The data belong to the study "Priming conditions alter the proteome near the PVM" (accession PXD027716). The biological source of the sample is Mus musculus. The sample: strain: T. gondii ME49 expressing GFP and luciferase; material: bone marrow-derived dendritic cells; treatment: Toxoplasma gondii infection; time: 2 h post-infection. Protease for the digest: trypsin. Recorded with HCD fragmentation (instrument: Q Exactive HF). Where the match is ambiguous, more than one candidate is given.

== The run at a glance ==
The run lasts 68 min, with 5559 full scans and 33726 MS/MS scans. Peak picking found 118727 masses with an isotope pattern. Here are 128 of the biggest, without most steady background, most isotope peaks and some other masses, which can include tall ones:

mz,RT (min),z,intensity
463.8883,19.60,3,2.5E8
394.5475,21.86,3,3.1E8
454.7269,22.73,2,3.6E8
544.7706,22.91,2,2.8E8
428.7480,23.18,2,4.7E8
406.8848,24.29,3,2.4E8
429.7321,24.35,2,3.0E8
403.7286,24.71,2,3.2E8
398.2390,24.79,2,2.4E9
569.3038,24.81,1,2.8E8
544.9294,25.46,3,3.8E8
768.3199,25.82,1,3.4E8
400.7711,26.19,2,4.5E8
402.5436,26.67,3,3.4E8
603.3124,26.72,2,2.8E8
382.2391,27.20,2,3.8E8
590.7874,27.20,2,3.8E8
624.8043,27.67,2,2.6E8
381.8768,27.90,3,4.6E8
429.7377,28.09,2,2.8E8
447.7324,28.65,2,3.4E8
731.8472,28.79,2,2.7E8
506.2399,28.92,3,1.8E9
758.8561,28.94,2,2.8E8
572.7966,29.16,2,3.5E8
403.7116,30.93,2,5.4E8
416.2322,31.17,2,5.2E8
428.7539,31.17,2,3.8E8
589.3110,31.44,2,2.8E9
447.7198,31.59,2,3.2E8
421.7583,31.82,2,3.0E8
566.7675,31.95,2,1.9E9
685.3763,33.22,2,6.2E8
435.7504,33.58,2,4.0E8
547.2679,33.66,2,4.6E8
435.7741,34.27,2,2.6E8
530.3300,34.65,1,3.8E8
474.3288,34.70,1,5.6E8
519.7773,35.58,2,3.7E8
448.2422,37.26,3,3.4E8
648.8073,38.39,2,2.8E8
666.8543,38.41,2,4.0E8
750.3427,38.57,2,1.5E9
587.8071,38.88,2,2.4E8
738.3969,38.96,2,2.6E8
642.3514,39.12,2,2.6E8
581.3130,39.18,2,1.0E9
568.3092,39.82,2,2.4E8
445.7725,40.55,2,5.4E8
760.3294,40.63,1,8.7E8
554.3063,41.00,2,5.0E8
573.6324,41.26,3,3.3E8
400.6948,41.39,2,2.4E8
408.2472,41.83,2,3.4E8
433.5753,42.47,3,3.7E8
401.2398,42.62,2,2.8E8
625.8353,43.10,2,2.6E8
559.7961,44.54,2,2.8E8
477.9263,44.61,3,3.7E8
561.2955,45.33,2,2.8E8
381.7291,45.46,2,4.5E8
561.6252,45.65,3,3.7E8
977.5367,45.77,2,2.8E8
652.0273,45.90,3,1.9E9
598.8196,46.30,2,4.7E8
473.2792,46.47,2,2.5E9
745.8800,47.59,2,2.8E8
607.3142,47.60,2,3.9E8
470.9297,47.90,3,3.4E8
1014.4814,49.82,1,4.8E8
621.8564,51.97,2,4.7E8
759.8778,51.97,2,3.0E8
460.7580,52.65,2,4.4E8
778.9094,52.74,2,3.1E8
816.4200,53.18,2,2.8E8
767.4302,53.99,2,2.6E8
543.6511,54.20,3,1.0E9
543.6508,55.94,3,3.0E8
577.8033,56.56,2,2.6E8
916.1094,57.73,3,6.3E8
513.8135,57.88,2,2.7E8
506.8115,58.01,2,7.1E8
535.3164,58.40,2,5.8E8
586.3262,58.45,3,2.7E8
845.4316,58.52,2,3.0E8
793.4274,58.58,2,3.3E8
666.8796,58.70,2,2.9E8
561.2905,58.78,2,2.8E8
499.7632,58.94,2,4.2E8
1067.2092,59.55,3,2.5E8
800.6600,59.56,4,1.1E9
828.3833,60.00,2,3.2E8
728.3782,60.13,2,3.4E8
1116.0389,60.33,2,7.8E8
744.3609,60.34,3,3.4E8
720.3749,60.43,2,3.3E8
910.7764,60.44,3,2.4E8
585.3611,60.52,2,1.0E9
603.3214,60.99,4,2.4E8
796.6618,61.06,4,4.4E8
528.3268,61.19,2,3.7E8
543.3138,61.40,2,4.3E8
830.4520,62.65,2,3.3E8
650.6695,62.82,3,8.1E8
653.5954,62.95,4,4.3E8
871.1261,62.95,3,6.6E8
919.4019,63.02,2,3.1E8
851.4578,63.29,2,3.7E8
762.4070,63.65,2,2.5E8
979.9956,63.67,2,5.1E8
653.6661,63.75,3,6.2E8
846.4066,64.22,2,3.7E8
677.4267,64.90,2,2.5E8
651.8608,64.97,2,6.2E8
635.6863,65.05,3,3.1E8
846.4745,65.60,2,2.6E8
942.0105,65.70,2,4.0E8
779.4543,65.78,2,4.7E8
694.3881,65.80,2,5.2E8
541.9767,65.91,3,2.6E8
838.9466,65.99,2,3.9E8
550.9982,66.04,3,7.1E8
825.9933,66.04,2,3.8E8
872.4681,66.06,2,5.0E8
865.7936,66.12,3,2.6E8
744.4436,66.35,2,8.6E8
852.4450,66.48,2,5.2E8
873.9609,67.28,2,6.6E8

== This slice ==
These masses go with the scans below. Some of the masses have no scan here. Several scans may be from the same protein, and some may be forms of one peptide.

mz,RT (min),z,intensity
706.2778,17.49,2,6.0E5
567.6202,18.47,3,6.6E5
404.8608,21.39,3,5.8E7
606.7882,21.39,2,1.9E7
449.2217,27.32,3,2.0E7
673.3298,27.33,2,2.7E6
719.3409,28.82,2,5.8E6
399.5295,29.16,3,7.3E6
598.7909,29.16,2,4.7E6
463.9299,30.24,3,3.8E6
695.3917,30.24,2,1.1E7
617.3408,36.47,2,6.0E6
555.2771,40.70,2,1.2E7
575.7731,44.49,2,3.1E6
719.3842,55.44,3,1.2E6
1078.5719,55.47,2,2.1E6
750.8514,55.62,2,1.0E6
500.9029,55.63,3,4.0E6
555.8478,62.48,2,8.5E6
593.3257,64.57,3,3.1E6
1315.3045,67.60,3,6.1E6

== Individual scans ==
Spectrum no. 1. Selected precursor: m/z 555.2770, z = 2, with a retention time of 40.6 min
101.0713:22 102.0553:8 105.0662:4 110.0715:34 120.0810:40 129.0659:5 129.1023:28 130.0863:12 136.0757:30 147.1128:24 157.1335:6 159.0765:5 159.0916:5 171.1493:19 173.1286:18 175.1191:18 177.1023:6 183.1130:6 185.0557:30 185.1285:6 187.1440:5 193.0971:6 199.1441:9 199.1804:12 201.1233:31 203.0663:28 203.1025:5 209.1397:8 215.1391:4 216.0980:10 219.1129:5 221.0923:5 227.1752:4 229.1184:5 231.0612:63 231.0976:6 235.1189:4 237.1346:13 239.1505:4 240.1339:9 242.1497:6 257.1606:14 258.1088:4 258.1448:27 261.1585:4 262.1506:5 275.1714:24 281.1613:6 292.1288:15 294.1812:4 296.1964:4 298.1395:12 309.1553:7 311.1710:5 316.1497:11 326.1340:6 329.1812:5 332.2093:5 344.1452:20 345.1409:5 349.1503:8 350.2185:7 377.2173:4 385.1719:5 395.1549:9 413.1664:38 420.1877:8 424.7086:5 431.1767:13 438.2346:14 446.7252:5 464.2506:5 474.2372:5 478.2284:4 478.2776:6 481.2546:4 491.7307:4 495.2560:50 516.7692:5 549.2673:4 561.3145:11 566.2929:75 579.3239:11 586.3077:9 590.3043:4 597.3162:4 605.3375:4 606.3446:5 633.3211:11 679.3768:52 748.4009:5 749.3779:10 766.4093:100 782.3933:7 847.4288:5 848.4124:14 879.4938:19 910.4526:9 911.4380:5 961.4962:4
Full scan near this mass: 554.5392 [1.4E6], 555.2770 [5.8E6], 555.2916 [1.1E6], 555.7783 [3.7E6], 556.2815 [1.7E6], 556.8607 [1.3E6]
Rank 1: DDLSLAGYQK, probability 99%
Annotated peaks:
101.07	imm Q
129.07	int AG
129.10	y1-H2O
130.09	y1-NH3
136.08	imm Y
147.11	y1
157.13	int LA-CO
173.13	int LS-CO
183.11	int LS-H2O
185.13	int LA
193.10	int GY-CO
201.12	int LS
203.07	a2
221.09	int GY
229.12	int DL
231.06	b2
242.15	int LAG
257.16	y2-H2O
258.14	y2-NH3
275.17	y2
292.13	int YQ
316.15	a3
326.13	b3-H2O
329.18	int SLAG
344.15	b3
349.15	int GYQ
413.17	b4-H2O
420.19	int AGYQ
431.18	b4
438.23	y3
478.23	y4-NH3
495.26	y4
549.27	y5-NH3
566.29	y5
679.38	y6
748.40	y7-H2O
749.38	y7-NH3
766.41	y7
879.49	y8

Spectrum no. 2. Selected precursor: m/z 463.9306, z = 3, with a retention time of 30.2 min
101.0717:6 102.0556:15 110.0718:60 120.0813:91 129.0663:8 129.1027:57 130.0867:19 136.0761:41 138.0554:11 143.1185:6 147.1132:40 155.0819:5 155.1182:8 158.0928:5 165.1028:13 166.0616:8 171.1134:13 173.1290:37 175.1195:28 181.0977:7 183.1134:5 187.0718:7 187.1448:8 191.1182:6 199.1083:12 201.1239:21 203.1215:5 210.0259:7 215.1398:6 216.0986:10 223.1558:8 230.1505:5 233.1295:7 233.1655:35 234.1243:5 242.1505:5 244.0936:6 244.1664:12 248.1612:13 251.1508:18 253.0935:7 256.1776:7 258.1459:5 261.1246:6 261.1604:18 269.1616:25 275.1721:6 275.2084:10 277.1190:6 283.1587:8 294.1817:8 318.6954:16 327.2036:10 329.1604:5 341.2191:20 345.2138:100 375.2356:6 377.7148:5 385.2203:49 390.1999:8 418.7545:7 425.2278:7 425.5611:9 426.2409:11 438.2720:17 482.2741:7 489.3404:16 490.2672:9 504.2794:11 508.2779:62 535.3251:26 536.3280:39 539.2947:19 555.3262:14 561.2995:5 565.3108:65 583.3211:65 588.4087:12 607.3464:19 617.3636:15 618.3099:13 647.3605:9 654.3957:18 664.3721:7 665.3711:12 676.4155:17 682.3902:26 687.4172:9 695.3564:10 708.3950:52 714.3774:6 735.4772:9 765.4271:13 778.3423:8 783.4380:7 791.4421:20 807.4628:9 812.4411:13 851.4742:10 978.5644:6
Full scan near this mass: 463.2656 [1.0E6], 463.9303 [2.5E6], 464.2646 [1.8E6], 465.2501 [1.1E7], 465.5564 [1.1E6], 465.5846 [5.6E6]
Rank 1: RVEPTVTVYPTK, probability 99%
Annotated peaks:
102.06	imm E
129.10	y1-H2O
130.09	y1-NH3
136.08	imm Y
147.11	y1
230.15	y2-H2O
233.13	b4-NH3(2+)
248.16	y2
256.18	b2
283.16	b5-H2O(2+)
327.20	y3-H2O
345.21	y3
385.22	b3
482.27	b4
490.27	y4-H2O
508.28	y4
555.33	a5
565.31	b5-H2O
583.32	b5
607.35	y5
654.40	a6
682.39	b6
708.40	y6
765.43	b7-H2O
783.44	b7
807.46	y7

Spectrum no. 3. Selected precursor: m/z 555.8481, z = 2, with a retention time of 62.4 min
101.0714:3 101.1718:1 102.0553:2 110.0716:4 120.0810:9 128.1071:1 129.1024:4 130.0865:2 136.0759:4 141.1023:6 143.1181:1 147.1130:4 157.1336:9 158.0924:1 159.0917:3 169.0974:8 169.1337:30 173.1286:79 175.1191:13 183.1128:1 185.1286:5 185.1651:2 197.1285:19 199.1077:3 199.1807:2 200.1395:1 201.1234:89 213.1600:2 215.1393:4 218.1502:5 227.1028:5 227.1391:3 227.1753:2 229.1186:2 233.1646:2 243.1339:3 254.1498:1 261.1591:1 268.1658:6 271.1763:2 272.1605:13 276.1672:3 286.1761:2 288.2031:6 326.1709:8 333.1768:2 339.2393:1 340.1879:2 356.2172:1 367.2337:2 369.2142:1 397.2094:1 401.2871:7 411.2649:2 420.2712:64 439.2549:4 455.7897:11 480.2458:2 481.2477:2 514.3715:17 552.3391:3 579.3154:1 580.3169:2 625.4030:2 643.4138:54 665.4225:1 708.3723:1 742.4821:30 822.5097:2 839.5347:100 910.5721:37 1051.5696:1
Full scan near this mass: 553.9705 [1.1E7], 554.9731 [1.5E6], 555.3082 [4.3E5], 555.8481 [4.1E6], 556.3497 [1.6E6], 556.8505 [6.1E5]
Rank 1: SLAPVELLLR, probability 99%
Annotated peaks:
102.06	imm E
141.10	int AP-CO
157.13	int LA-CO
158.09	y1-NH3
169.10	int AP
169.13	int PV-CO
173.13	a2
175.12	y1
183.11	b2-H2O
185.13	int LA
197.13	int PV
199.18	int LL-CO
201.12	b2
215.14	int EL-CO
227.18	int LL
229.12	int VE
243.13	int EL
254.15	b3-H2O
268.17	int APV
271.18	y2-NH3
272.16	b3
288.20	y2
326.17	int PVE
356.22	int ELL
369.21	b4
397.21	int APVE
401.29	y3
411.26	y7-H2O(2+)
420.27	y7(2+)
439.25	int PVEL
455.79	y8(2+)
514.37	y4
552.34	int PVELL
579.32	b6-H2O
625.40	y5-H2O
643.41	y5
665.42	int PVELLL
742.48	y6
822.51	y7-NH3
839.53	y7
910.57	y8

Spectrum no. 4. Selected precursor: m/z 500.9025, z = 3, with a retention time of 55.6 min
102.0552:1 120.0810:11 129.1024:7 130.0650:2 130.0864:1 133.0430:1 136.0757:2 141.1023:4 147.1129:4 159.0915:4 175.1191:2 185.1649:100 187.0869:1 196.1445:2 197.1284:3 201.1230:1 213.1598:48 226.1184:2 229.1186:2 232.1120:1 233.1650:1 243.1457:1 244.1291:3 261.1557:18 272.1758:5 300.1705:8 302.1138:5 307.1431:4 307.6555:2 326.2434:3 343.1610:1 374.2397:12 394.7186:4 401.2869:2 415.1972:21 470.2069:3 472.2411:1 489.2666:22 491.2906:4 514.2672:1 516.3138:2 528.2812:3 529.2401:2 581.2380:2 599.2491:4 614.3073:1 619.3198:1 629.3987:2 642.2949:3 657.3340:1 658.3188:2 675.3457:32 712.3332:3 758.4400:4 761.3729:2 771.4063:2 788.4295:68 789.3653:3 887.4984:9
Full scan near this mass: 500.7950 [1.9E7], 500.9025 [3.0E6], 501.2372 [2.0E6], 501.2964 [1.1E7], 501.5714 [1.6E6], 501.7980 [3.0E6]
Rank 1: DSRPWFLEYC[+57.0215]K, probability 90%
Annotated peaks:
102.06	imm E
120.08	imm F
129.10	y1-H2O
130.09	y1-NH3
133.04	imm C(cam)
136.08	imm Y
147.11	y1
159.09	imm W
307.14	y2
470.21	y3
581.24	y4-H2O
599.25	y4
614.31	a5
642.29	b5
712.33	y5
761.37	a6
789.37	b6
Likely interfering peptide: LVLWDINK, 2+, precursor 500.79. Ions: b2 213.16, y2 261.16, b3 326.24, y3 374.24, y4 489.27, y5 675.35, y6 788.43, y7 887.50

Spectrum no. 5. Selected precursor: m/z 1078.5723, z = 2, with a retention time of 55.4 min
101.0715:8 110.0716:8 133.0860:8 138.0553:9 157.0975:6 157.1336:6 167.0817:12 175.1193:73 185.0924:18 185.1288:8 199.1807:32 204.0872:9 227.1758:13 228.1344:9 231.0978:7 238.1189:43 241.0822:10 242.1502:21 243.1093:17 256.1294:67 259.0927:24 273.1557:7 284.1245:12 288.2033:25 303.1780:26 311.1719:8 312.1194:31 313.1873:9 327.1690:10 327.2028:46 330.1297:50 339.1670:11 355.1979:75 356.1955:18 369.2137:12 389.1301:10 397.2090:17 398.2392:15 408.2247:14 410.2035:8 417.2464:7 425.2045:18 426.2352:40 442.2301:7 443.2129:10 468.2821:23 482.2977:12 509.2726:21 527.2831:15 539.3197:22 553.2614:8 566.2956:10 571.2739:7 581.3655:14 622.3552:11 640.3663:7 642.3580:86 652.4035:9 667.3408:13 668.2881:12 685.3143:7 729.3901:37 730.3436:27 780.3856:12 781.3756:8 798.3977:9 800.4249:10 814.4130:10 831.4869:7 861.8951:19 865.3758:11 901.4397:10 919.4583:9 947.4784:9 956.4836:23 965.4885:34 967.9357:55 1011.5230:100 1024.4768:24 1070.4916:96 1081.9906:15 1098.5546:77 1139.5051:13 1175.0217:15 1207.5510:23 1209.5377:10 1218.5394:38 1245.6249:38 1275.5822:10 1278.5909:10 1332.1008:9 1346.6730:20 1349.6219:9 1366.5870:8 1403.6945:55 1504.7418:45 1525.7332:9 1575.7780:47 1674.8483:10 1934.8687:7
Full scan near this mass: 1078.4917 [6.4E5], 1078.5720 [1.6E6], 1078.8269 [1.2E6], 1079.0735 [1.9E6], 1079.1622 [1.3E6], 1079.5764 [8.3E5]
Rank 1: LIPSAVATGTFSPNASPGAEIR, probability 99%
Annotated peaks:
175.12	y1
199.18	a2
227.18	b2
238.12	int PSA-H2O
242.15	int AVA
256.13	int PSA
288.20	y2
355.20	int PSAV
369.21	int IPSA
417.25	y3
426.24	int PSAVA
482.30	b5
527.28	int PSAVAT
581.37	b6
642.36	y6
652.40	b7
729.39	y7
800.42	y8
956.48	y20-H2O(2+)
965.49	y20(2+)
1011.52	y10
1098.55	y11
1245.62	y12
1346.67	y13
1403.69	y14
1504.74	y15
1575.78	y16
1674.85	y17
Likely interfering peptide: EEALQNISADDLPDSASQAAHPQDSAFSYR, 3+, precursor 1078.49. Ions: b2 259.09, b3 330.13, b4 443.21, b5 571.27, b6 685.31, b7 798.40, y9 1070.49, y10 1207.55, y11 1278.59, y12 1349.62, y18 1934.87

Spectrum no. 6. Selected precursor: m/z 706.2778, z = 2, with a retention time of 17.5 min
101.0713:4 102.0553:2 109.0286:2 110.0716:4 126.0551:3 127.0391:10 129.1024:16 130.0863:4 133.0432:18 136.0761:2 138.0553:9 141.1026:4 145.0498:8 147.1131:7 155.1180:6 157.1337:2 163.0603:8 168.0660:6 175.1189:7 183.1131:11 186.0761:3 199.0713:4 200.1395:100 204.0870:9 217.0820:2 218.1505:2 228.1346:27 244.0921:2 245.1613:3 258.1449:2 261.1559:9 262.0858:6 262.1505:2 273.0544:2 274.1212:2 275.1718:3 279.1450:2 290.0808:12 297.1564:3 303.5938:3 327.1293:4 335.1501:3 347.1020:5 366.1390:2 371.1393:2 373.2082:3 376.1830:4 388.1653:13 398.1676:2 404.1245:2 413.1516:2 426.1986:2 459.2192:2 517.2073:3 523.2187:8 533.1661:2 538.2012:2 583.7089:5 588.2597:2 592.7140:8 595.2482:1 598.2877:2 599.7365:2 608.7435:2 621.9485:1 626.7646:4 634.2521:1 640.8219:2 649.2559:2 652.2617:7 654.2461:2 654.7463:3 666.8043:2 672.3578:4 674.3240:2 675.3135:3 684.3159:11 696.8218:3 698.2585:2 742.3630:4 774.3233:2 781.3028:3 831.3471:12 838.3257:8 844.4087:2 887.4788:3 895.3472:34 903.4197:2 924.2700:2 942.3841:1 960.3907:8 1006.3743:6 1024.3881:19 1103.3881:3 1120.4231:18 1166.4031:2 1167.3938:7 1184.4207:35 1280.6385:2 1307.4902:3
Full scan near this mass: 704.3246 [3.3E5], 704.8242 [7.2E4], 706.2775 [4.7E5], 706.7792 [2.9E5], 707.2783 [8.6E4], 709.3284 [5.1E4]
Rank 1: NIC[+57.0215]EGGEEM[+15.9949]DNK, probability 99%
Annotated peaks:
102.06	imm E
129.10	y1-H2O
130.09	y1-NH3
133.04	imm C(cam)
147.11	y1
200.14	a2
228.13	b2
244.09	int EGG
261.16	y2
262.09	int C[+57.0215]E-CO
274.12	int IC[+57.0215]
290.08	int C[+57.0215]E
347.10	int C[+57.0215]EG
371.14	b3-NH3
376.18	y3
388.17	b3
404.12	int C[+57.0215]EGG
459.22	y4-CH4SO
517.21	b4
523.22	y4
583.71	y10-H2O(2+)
588.26	y5-CH4SO
592.71	y10(2+)
634.25	y5-H2O
649.26	y11(2+)
652.26	y5
774.32	y7-CH4SO
781.30	y6
831.35	y8-CH4SO
838.33	y7
895.35	y8
960.39	y9-CH4SO
1006.37	y9-H2O
1024.39	y9
1120.42	y10-CH4SO
1166.40	y10-H2O
1167.39	y10-NH3
1184.42	y10

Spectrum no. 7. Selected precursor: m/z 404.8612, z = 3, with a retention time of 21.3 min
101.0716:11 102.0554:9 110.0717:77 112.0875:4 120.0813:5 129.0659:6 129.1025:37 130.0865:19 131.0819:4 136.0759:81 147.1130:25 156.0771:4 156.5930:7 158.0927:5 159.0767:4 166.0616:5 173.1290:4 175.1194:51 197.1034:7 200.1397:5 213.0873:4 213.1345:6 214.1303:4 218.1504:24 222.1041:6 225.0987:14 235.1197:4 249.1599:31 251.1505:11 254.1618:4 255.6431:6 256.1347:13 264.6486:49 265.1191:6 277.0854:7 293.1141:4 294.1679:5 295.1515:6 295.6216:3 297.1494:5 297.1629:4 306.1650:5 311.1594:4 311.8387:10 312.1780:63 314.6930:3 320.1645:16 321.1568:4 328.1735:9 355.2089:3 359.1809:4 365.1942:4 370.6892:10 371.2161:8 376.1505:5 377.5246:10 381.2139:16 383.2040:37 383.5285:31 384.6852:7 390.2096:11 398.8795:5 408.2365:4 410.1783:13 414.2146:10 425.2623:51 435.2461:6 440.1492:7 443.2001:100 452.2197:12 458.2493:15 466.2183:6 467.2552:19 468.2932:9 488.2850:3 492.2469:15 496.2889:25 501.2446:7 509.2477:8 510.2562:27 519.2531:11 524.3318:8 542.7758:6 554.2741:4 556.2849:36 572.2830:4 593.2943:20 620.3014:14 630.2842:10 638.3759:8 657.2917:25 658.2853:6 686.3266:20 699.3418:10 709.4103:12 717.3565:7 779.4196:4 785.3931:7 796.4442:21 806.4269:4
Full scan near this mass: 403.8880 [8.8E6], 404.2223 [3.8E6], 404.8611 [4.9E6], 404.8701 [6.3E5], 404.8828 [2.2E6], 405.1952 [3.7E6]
Rank 1: GRNDLM[+15.9949]EYAK, probability 99%
Annotated peaks:
102.06	imm E
112.09	imm R-NH3
129.10	y1-H2O
130.09	y1-NH3
136.08	imm Y
147.11	y1
156.08	b3-NH3(2+)
197.10	b2-NH3
200.14	y2-H2O
214.13	b2
218.15	y2
222.10	b4(2+)
328.17	b3
381.21	y3
383.53	p-CH4SO(3+)
440.15	int M[+15.9949]EY
443.20	b4
492.25	y4-H2O
510.26	y4
556.28	b5
593.29	y5-CH4SO
657.29	y5
Likely interfering peptide: YIHSANVLHR, 3+, precursor 403.89. Ions: y1 175.12, y2 312.18, b3 414.21, y3 425.26, b4 501.24, y4 524.33, b5 572.28, y5 638.38, b6 686.33, y6 709.41, b7 785.39, y7 796.44

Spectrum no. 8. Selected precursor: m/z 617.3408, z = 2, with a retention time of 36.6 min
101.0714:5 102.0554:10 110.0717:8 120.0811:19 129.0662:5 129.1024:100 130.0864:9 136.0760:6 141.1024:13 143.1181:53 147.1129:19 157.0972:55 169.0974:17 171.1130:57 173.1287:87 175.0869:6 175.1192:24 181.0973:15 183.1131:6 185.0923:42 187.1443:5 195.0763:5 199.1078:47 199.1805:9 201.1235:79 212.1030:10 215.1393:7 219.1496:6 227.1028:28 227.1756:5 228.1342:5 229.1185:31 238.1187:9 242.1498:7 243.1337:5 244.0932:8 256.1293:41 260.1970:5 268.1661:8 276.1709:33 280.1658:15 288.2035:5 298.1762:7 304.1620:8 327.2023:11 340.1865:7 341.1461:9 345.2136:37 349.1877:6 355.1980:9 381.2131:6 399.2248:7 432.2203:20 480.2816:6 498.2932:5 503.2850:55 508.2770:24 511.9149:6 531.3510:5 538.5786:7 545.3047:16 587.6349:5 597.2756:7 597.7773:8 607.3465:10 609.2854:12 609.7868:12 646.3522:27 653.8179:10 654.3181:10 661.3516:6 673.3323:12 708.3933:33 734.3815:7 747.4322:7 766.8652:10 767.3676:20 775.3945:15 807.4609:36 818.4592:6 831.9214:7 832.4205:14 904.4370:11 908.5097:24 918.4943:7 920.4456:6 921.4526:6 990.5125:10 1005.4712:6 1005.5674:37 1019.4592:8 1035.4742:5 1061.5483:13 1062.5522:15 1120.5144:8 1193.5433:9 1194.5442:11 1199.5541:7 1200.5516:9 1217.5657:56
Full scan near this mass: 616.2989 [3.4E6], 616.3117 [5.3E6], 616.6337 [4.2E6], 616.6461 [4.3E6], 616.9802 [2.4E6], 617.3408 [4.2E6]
Relative to scan 2, this peptide measures about 156.10 Da lighter. The peaks in common include scan 2's y1, y3, y4, y5, y6 and y7. Moved by the same mass: that scan's b3 to 229.12 (b2 here).
Rank 1: VEPTVTVYPTK, probability 99%
Annotated peaks:
102.06	imm E
129.10	y1-H2O
130.09	y1-NH3
136.08	imm Y
147.11	y1
201.12	a2
229.12	b2
298.18	a3
327.20	y3-H2O
345.21	y3
399.22	int PTVT
498.29	int PTVTV
503.29	y9(2+)
508.28	y4
607.35	y5
661.35	int PTVTVY
708.39	y6
807.46	y7
908.51	y8
1005.57	y9
Likely interfering peptide: SPAVFKPTDEETIQER, 3+, precursor 616.31. Ions: y1 175.12, b2 185.09, b3 256.13, y2 304.16, b4 355.20, y3 432.22, y4 545.30, y5 646.35, y6 775.39, y7 904.44, y8 1019.46, y9 1120.51, y10 1217.57

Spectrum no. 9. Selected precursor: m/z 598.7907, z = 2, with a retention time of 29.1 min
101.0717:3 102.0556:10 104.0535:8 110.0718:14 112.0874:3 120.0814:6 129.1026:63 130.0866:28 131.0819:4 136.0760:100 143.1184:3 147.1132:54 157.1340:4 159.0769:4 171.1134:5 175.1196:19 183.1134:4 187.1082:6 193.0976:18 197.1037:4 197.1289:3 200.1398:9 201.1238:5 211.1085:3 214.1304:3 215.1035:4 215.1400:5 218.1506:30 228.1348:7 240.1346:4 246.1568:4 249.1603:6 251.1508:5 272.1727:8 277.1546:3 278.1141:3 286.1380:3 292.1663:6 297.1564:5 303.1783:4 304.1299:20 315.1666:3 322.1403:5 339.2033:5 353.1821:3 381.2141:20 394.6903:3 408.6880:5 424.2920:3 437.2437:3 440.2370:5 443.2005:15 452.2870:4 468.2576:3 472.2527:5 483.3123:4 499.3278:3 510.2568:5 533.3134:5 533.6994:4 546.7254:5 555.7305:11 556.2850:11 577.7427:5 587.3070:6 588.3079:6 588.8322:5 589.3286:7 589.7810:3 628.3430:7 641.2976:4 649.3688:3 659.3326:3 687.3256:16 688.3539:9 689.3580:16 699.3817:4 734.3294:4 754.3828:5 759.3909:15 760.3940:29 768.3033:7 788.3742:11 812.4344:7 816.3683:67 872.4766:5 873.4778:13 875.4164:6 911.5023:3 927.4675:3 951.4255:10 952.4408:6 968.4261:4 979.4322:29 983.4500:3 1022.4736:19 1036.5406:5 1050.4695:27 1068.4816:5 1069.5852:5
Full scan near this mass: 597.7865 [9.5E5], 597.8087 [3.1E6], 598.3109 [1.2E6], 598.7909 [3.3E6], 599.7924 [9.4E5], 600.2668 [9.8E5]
Relative to scan 7, the neutral mass is about 15.99 Da lighter. Recurring here: scan 7's b2, b4, b5, y1, y2, y3 and y4. Shifted by that mass: scan 7's y5 to 641.30.
Rank 1: GRNDLMEYAK, probability 99%
Annotated peaks:
102.06	imm E
104.05	imm M
112.09	imm R-NH3
129.10	y1-H2O
130.09	y1-NH3
136.08	imm Y
147.11	y1
197.10	b2-NH3
200.14	y2-H2O
201.12	y2-NH3
214.13	b2
218.15	y2
381.21	y3
408.69	b7(2+)
443.20	b4
510.26	y4
556.29	b5
589.78	p-H2O(2+)
641.30	y5
659.33	a6
687.33	b6
754.38	y6
788.37	a7
816.37	b7
979.43	b8
983.45	y8
1022.47	a9
1050.47	b9
Likely interfering peptide: GTYLATFHQR, 2+, precursor 597.31. Ions: b2 159.08, y1 175.12, y2 303.18, b3 322.14, y3 440.24, y4 587.31, y5 688.35, y6 759.39, y7 872.48

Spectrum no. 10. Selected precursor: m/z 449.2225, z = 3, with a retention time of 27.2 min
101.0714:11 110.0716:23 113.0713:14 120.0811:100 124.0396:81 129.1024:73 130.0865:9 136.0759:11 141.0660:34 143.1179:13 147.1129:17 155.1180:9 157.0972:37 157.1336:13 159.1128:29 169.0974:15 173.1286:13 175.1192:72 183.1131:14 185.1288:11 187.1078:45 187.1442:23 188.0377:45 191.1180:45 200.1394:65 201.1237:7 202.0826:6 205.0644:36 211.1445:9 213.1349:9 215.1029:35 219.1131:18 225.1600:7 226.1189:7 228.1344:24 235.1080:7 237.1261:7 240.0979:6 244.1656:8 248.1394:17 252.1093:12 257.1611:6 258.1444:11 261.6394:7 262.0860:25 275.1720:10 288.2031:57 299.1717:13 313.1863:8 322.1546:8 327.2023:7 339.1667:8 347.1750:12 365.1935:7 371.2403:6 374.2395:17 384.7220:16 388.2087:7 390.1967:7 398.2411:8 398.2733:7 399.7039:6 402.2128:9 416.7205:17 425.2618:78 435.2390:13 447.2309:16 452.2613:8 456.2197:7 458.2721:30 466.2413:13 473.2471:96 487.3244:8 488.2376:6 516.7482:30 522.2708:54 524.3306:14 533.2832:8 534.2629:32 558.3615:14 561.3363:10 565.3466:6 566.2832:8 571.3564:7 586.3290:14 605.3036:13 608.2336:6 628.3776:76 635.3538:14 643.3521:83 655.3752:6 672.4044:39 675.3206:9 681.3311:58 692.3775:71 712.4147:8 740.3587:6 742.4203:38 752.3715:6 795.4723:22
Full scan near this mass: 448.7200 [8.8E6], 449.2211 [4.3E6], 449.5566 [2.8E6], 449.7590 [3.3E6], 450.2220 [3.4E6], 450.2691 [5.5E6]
Rank 1: VDVGGDKC[+47.9847]VHLR, probability 90%
Annotated peaks:
110.07	imm H
175.12	y1
187.11	a2
213.13	y3(2+)
215.10	b2
288.20	y2
402.21	y6(2+)
425.26	y3
488.24	y8(2+)
516.75	y9(2+)
524.33	y4
566.28	y10(2+)
675.32	y5

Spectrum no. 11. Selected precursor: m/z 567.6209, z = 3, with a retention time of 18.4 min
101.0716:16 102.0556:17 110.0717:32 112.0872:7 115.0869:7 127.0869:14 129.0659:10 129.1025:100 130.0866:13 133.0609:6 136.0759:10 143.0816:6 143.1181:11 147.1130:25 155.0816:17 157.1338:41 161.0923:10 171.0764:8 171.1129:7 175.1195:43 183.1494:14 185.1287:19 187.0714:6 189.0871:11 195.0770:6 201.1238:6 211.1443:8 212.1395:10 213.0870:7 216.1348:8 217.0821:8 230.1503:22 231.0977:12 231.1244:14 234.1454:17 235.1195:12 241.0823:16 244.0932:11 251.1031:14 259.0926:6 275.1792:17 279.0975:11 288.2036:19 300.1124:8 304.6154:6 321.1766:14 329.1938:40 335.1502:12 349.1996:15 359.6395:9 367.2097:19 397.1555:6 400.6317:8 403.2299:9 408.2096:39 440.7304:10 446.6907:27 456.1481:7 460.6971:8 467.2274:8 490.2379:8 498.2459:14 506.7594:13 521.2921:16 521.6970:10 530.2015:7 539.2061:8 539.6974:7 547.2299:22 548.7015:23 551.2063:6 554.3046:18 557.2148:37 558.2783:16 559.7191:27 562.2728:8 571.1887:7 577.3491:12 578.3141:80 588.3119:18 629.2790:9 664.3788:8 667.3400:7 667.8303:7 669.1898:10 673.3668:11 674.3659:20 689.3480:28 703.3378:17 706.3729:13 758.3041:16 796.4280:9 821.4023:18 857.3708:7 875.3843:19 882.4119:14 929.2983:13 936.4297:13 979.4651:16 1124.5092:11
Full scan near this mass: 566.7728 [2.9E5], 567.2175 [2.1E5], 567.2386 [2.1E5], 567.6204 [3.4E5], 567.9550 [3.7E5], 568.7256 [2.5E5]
Rank 1: TKHPLSTDDQGLSSSK, probability 99%
Annotated peaks:
101.07	imm Q
110.07	imm H
129.10	y1-H2O
130.09	y1-NH3
147.11	y1
161.09	y3(2+)
212.14	b2-H2O
216.13	y2-H2O
230.15	b2
234.15	y2
321.18	y3
349.20	b3-H2O
367.21	b3
408.21	y4
440.73	b8(2+)
498.25	b9(2+)
521.29	y5
562.27	b10(2+)
577.35	b5
578.31	y6
629.28	int PLSTDD
664.38	b6
667.83	y13(2+)
689.35	y7-NH3
706.37	y7
821.40	y8
936.43	y9
1124.51	y11

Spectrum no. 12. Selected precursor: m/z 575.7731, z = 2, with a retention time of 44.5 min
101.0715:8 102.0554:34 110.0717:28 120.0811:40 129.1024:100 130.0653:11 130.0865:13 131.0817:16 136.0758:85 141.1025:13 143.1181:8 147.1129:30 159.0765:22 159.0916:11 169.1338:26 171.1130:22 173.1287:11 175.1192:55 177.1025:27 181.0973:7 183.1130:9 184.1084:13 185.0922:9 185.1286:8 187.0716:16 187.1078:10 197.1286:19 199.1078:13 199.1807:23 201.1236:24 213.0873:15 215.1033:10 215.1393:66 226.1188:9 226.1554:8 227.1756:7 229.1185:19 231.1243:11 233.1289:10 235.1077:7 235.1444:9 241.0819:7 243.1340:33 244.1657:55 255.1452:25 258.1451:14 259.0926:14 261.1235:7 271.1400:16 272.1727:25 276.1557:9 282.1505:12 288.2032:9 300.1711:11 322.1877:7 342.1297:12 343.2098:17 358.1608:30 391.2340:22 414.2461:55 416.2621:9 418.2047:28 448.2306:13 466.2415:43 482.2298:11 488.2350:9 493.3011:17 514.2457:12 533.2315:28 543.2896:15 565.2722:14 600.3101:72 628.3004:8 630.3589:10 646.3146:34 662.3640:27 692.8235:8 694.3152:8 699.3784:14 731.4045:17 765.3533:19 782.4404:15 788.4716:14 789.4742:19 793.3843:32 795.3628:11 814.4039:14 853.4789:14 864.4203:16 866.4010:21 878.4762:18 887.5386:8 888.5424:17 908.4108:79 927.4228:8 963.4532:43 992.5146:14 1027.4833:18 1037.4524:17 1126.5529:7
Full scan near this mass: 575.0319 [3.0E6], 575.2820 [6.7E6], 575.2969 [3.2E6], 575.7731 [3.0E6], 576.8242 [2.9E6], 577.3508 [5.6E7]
Rank 1: LEDFLDNER, probability 99%
Annotated peaks:
102.06	imm E
120.08	imm F
175.12	y1
215.14	a2
243.13	b2
358.16	b3
418.20	y3
533.23	y4
628.30	y5-H2O
646.31	y5
793.38	y6
908.41	y7
1037.45	y8

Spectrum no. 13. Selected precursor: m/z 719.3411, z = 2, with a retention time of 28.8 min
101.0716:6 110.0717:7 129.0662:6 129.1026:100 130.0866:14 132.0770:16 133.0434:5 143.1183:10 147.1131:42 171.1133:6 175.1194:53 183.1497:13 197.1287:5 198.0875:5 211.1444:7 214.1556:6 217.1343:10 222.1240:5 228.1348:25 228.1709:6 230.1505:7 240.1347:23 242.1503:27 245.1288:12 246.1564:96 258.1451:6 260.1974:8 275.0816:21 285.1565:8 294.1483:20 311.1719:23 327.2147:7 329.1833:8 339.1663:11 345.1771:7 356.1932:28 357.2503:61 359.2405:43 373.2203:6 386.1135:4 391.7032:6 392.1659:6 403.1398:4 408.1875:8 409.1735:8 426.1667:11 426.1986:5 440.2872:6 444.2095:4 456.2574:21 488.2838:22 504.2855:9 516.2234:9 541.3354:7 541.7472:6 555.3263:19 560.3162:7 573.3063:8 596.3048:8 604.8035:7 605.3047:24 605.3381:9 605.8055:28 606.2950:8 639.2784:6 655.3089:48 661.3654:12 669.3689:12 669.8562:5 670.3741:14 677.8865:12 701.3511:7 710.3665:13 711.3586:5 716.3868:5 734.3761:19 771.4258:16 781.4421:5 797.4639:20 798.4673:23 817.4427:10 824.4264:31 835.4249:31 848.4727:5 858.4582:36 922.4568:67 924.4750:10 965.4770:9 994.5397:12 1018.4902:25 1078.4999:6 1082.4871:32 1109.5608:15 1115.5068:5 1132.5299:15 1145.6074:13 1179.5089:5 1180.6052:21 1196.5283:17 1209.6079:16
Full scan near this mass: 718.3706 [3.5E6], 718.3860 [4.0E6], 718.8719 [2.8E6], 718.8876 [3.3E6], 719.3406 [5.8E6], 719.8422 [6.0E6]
Rank 1: AGLNC[+57.0215]STETM[+15.9949]PIK, probability 99%
Annotated peaks:
101.07	a2
129.07	b2
129.10	y1-H2O
130.09	y1-NH3
133.04	imm C(cam)
147.11	y1
214.16	a3
242.15	b3
260.20	y2
285.16	int GLN
339.17	b4-NH3
356.19	b4
357.25	y3
440.29	y4-CH4SO
504.29	y4
516.22	b5
541.34	y5-CH4SO
541.75	y9(2+)
605.34	y5
655.31	y11(2+)
670.37	y6-CH4SO
734.38	y6
771.43	y7-CH4SO
835.42	y7
858.46	y8-CH4SO
922.46	y8
1018.49	y9-CH4SO
1082.49	y9
1132.53	y10-CH4SO
1179.51	y10-NH3
1196.53	y10

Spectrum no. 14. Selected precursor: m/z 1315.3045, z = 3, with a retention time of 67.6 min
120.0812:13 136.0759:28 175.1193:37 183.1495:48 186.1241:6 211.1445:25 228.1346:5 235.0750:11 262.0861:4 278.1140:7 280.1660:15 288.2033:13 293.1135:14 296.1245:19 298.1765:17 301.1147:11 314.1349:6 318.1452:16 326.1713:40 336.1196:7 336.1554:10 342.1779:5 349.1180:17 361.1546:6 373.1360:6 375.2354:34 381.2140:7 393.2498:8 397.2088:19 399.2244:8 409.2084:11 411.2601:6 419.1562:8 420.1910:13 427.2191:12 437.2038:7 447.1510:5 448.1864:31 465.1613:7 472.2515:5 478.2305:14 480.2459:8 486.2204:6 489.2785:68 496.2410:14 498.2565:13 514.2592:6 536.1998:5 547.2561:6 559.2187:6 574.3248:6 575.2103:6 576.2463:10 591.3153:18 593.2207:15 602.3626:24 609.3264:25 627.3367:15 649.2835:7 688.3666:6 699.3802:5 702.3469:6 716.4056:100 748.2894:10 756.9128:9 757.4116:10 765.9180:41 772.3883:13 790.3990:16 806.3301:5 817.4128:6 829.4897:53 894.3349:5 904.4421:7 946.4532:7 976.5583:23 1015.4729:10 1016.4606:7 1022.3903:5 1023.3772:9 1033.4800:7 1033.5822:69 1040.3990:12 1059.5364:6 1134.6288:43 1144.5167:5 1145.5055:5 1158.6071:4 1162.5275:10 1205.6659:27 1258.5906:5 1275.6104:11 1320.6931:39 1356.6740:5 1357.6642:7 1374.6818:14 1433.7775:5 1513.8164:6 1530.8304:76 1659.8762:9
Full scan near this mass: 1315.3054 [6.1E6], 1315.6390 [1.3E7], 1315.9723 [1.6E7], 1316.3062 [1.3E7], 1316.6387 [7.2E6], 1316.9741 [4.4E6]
Rank 1: ESPLSLYNEELVSM[+15.9949]NVQGDYEPIDATGFININSLR, probability 99%
Annotated peaks:
120.08	imm F
136.08	imm Y
175.12	y1
183.15	int PL-CO
211.14	int PL
228.13	int VQ
235.08	int SM[+15.9949]
262.09	int M[+15.9949]N
278.11	int YN
280.17	int SPL-H2O
288.20	y2
293.11	int YE
296.12	b3-H2O
298.18	int SPL
301.11	int QGD
314.13	b3
326.17	int PID
336.12	int GDY
342.18	int NVQ
349.12	int SM[+15.9949]N
361.15	int M[+15.9949]NV
373.14	int NEE
375.24	y3
397.21	int PIDA
399.22	a4
409.21	b4-H2O
411.26	int PLSL
427.22	b4
448.19	int VSM[+15.9949]N
465.16	int GDYE
472.25	y4-NH3
478.23	int SLYN
486.22	int NEEL
489.28	y4
496.24	b5-H2O
498.26	int PIDAT
536.20	int YNEE
574.32	int PLSLY
602.36	y5
609.33	b6-H2O
627.34	b6
688.37	int PLSLYN
699.38	y6-NH3
716.41	y6
756.91	y14-H2O(2+)
757.41	y14-NH3(2+)
765.92	y14(2+)
772.39	b7-H2O
790.40	b7
829.49	y7
904.44	b8
976.56	y8
1015.47	b9-H2O
1016.46	b9-NH3
1033.48	b9
1033.58	y9
1134.63	y10
1144.52	b10-H2O
1145.51	b10-NH3
1162.53	b10
1205.67	y11
1258.59	b11-NH3
1275.61	b11
1320.69	y12
1356.67	b12-H2O
1357.66	b12-NH3
1374.68	b12
1433.78	y13
1530.83	y14
1659.88	y15

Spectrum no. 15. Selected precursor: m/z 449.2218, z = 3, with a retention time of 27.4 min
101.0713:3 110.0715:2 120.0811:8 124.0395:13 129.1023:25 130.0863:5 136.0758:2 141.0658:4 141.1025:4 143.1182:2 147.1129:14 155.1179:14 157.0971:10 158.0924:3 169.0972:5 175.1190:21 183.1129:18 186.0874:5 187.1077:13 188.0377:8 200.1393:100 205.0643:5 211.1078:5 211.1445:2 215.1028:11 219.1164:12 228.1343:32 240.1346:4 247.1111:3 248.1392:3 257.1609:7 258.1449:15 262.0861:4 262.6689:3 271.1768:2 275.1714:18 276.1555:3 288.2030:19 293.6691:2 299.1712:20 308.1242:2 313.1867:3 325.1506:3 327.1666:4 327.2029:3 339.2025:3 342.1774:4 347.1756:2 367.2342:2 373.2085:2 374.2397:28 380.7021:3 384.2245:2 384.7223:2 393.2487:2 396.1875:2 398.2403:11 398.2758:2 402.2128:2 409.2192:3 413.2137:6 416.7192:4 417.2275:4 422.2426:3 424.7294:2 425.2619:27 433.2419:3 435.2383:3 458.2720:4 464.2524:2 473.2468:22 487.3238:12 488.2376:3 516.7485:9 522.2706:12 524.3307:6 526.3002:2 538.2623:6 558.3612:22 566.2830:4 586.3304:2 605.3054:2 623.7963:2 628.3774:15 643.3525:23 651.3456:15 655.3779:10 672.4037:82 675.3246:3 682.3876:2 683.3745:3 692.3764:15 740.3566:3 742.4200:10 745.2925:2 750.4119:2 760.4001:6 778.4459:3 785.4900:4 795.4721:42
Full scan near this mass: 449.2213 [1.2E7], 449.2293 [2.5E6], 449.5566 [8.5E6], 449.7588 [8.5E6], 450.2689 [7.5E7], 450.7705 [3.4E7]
Rank 1: VDVGGDKC[+47.9847]VHLR, probability 40%; another sequence or form, probability 60%
Annotated peaks:
110.07	imm H
158.09	y1-NH3
175.12	y1
187.11	a2
215.10	b2
262.67	y4(2+)
271.18	y2-NH3
288.20	y2
327.17	b7-H2O(2+)
402.21	y6(2+)
425.26	y3
488.24	y8(2+)
516.75	y9(2+)
524.33	y4
566.28	y10(2+)
623.80	y11(2+)
675.32	y5

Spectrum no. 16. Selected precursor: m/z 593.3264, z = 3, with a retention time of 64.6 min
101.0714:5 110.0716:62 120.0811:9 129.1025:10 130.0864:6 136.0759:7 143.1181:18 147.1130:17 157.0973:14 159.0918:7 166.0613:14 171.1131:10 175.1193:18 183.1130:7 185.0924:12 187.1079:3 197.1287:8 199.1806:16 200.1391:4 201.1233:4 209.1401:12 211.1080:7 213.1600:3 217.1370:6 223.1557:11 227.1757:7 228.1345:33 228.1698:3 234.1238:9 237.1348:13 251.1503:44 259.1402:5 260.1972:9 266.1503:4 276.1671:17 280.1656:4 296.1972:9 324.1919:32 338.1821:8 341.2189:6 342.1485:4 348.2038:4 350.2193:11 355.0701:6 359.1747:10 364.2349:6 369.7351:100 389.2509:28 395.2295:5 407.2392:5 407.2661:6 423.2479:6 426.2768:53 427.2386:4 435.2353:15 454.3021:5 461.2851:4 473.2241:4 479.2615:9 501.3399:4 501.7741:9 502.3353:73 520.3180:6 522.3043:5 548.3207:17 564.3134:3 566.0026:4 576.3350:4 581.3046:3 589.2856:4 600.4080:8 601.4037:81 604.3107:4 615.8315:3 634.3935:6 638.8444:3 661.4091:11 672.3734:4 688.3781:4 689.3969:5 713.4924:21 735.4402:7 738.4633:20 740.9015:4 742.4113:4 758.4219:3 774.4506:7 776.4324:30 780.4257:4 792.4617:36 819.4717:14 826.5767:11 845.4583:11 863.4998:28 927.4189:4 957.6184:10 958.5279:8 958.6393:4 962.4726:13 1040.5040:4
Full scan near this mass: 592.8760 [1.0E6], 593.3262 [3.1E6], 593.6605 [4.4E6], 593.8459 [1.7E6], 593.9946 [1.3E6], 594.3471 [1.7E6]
Rank 1: SPLHLLDC[+47.9847]IHVLLTR, probability 90%
Annotated peaks:
110.07	imm H
157.10	a2
175.12	y1
185.09	b2
199.18	int LL-CO
209.14	int HV-CO
213.16	int VL
223.16	int LH-CO
227.18	int LL
237.13	int HV
251.15	int LH
259.14	y2-NH3
276.17	y2
280.17	b3-H2O
348.20	int PLH
350.22	int IHV
364.23	int LHL
369.74	y6(2+)
389.25	y3
407.24	a4
426.28	y7(2+)
435.24	b4
461.29	int PLHL
479.26	int HLLD
501.77	y8(2+)
502.34	y4
548.32	b5
564.31	y14(3+)
589.29	b10(2+)
601.40	y5
615.83	y10(2+)
661.41	b6
672.37	y11(2+)
689.40	int PLHLLD
738.46	y6
740.90	y12(2+)
758.42	b7-H2O
776.43	b7
927.42	b8
1040.50	b9

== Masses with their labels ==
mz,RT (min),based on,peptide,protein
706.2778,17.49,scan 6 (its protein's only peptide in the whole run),NIC[+57.0215]EGGEEM[+15.9949]DNK,Polr2a (rests on one peptide)
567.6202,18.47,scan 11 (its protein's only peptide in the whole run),TKHPLSTDDQGLSSSK,Tut7 (rests on one peptide)
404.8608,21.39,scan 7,GRNDLM[+15.9949]EYAK,Ass1
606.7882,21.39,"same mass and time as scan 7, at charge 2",GRNDLM[+15.9949]EYAK,Ass1
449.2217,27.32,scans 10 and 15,VDVGGDKC[+47.9847]VHLR,Cstb
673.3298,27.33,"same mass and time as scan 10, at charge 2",VDVGGDKC[+47.9847]VHLR,Cstb
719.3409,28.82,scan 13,AGLNC[+57.0215]STETM[+15.9949]PIK,Eif2s1
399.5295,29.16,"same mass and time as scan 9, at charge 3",GRNDLMEYAK,Ass1
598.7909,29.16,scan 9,GRNDLMEYAK,Ass1
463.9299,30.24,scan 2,RVEPTVTVYPTK,H2-Eb1 (or a close relative)
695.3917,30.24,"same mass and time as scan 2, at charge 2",RVEPTVTVYPTK,H2-Eb1 (or a close relative)
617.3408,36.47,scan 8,VEPTVTVYPTK,H2-Eb1 (or a close relative)
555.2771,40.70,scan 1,DDLSLAGYQK,Twf2
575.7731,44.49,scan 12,LEDFLDNER,Pkn1
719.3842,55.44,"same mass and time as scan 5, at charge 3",LIPSAVATGTFSPNASPGAEIR,Pkn1
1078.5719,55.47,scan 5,LIPSAVATGTFSPNASPGAEIR,Pkn1
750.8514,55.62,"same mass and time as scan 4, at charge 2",DSRPWFLEYC[+57.0215]K,H2-Eb1 (or a close relative)
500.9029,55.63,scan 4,DSRPWFLEYC[+57.0215]K,H2-Eb1 (or a close relative)
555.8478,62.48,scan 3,SLAPVELLLR,Pkn1
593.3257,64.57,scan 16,SPLHLLDC[+47.9847]IHVLLTR,Nup155
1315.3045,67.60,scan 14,ESPLSLYNEELVSM[+15.9949]NVQGDYEPIDATGFININSLR,Ass1

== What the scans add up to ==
- Scans 2, 4 and 8: 3 peptides of H-2 class II histocompatibility antigen, I-A beta chain (H2-Eb1, P18468). These scans cover residues 29-39 and 121-132 of its 264 residues. Each could also come from a close relative.
- Scans 3, 5 and 12: 3 peptides of Serine/threonine-protein kinase N1 (Pkn1, P70268). These scans cover residues 69-78, 452-460 and 525-546 of its 946 residues.
- Scans 7, 9 and 14: 2 peptides of Argininosuccinate synthase (Ass1, P16460). These scans cover residues 156-165 and 364-398 of its 412 residues.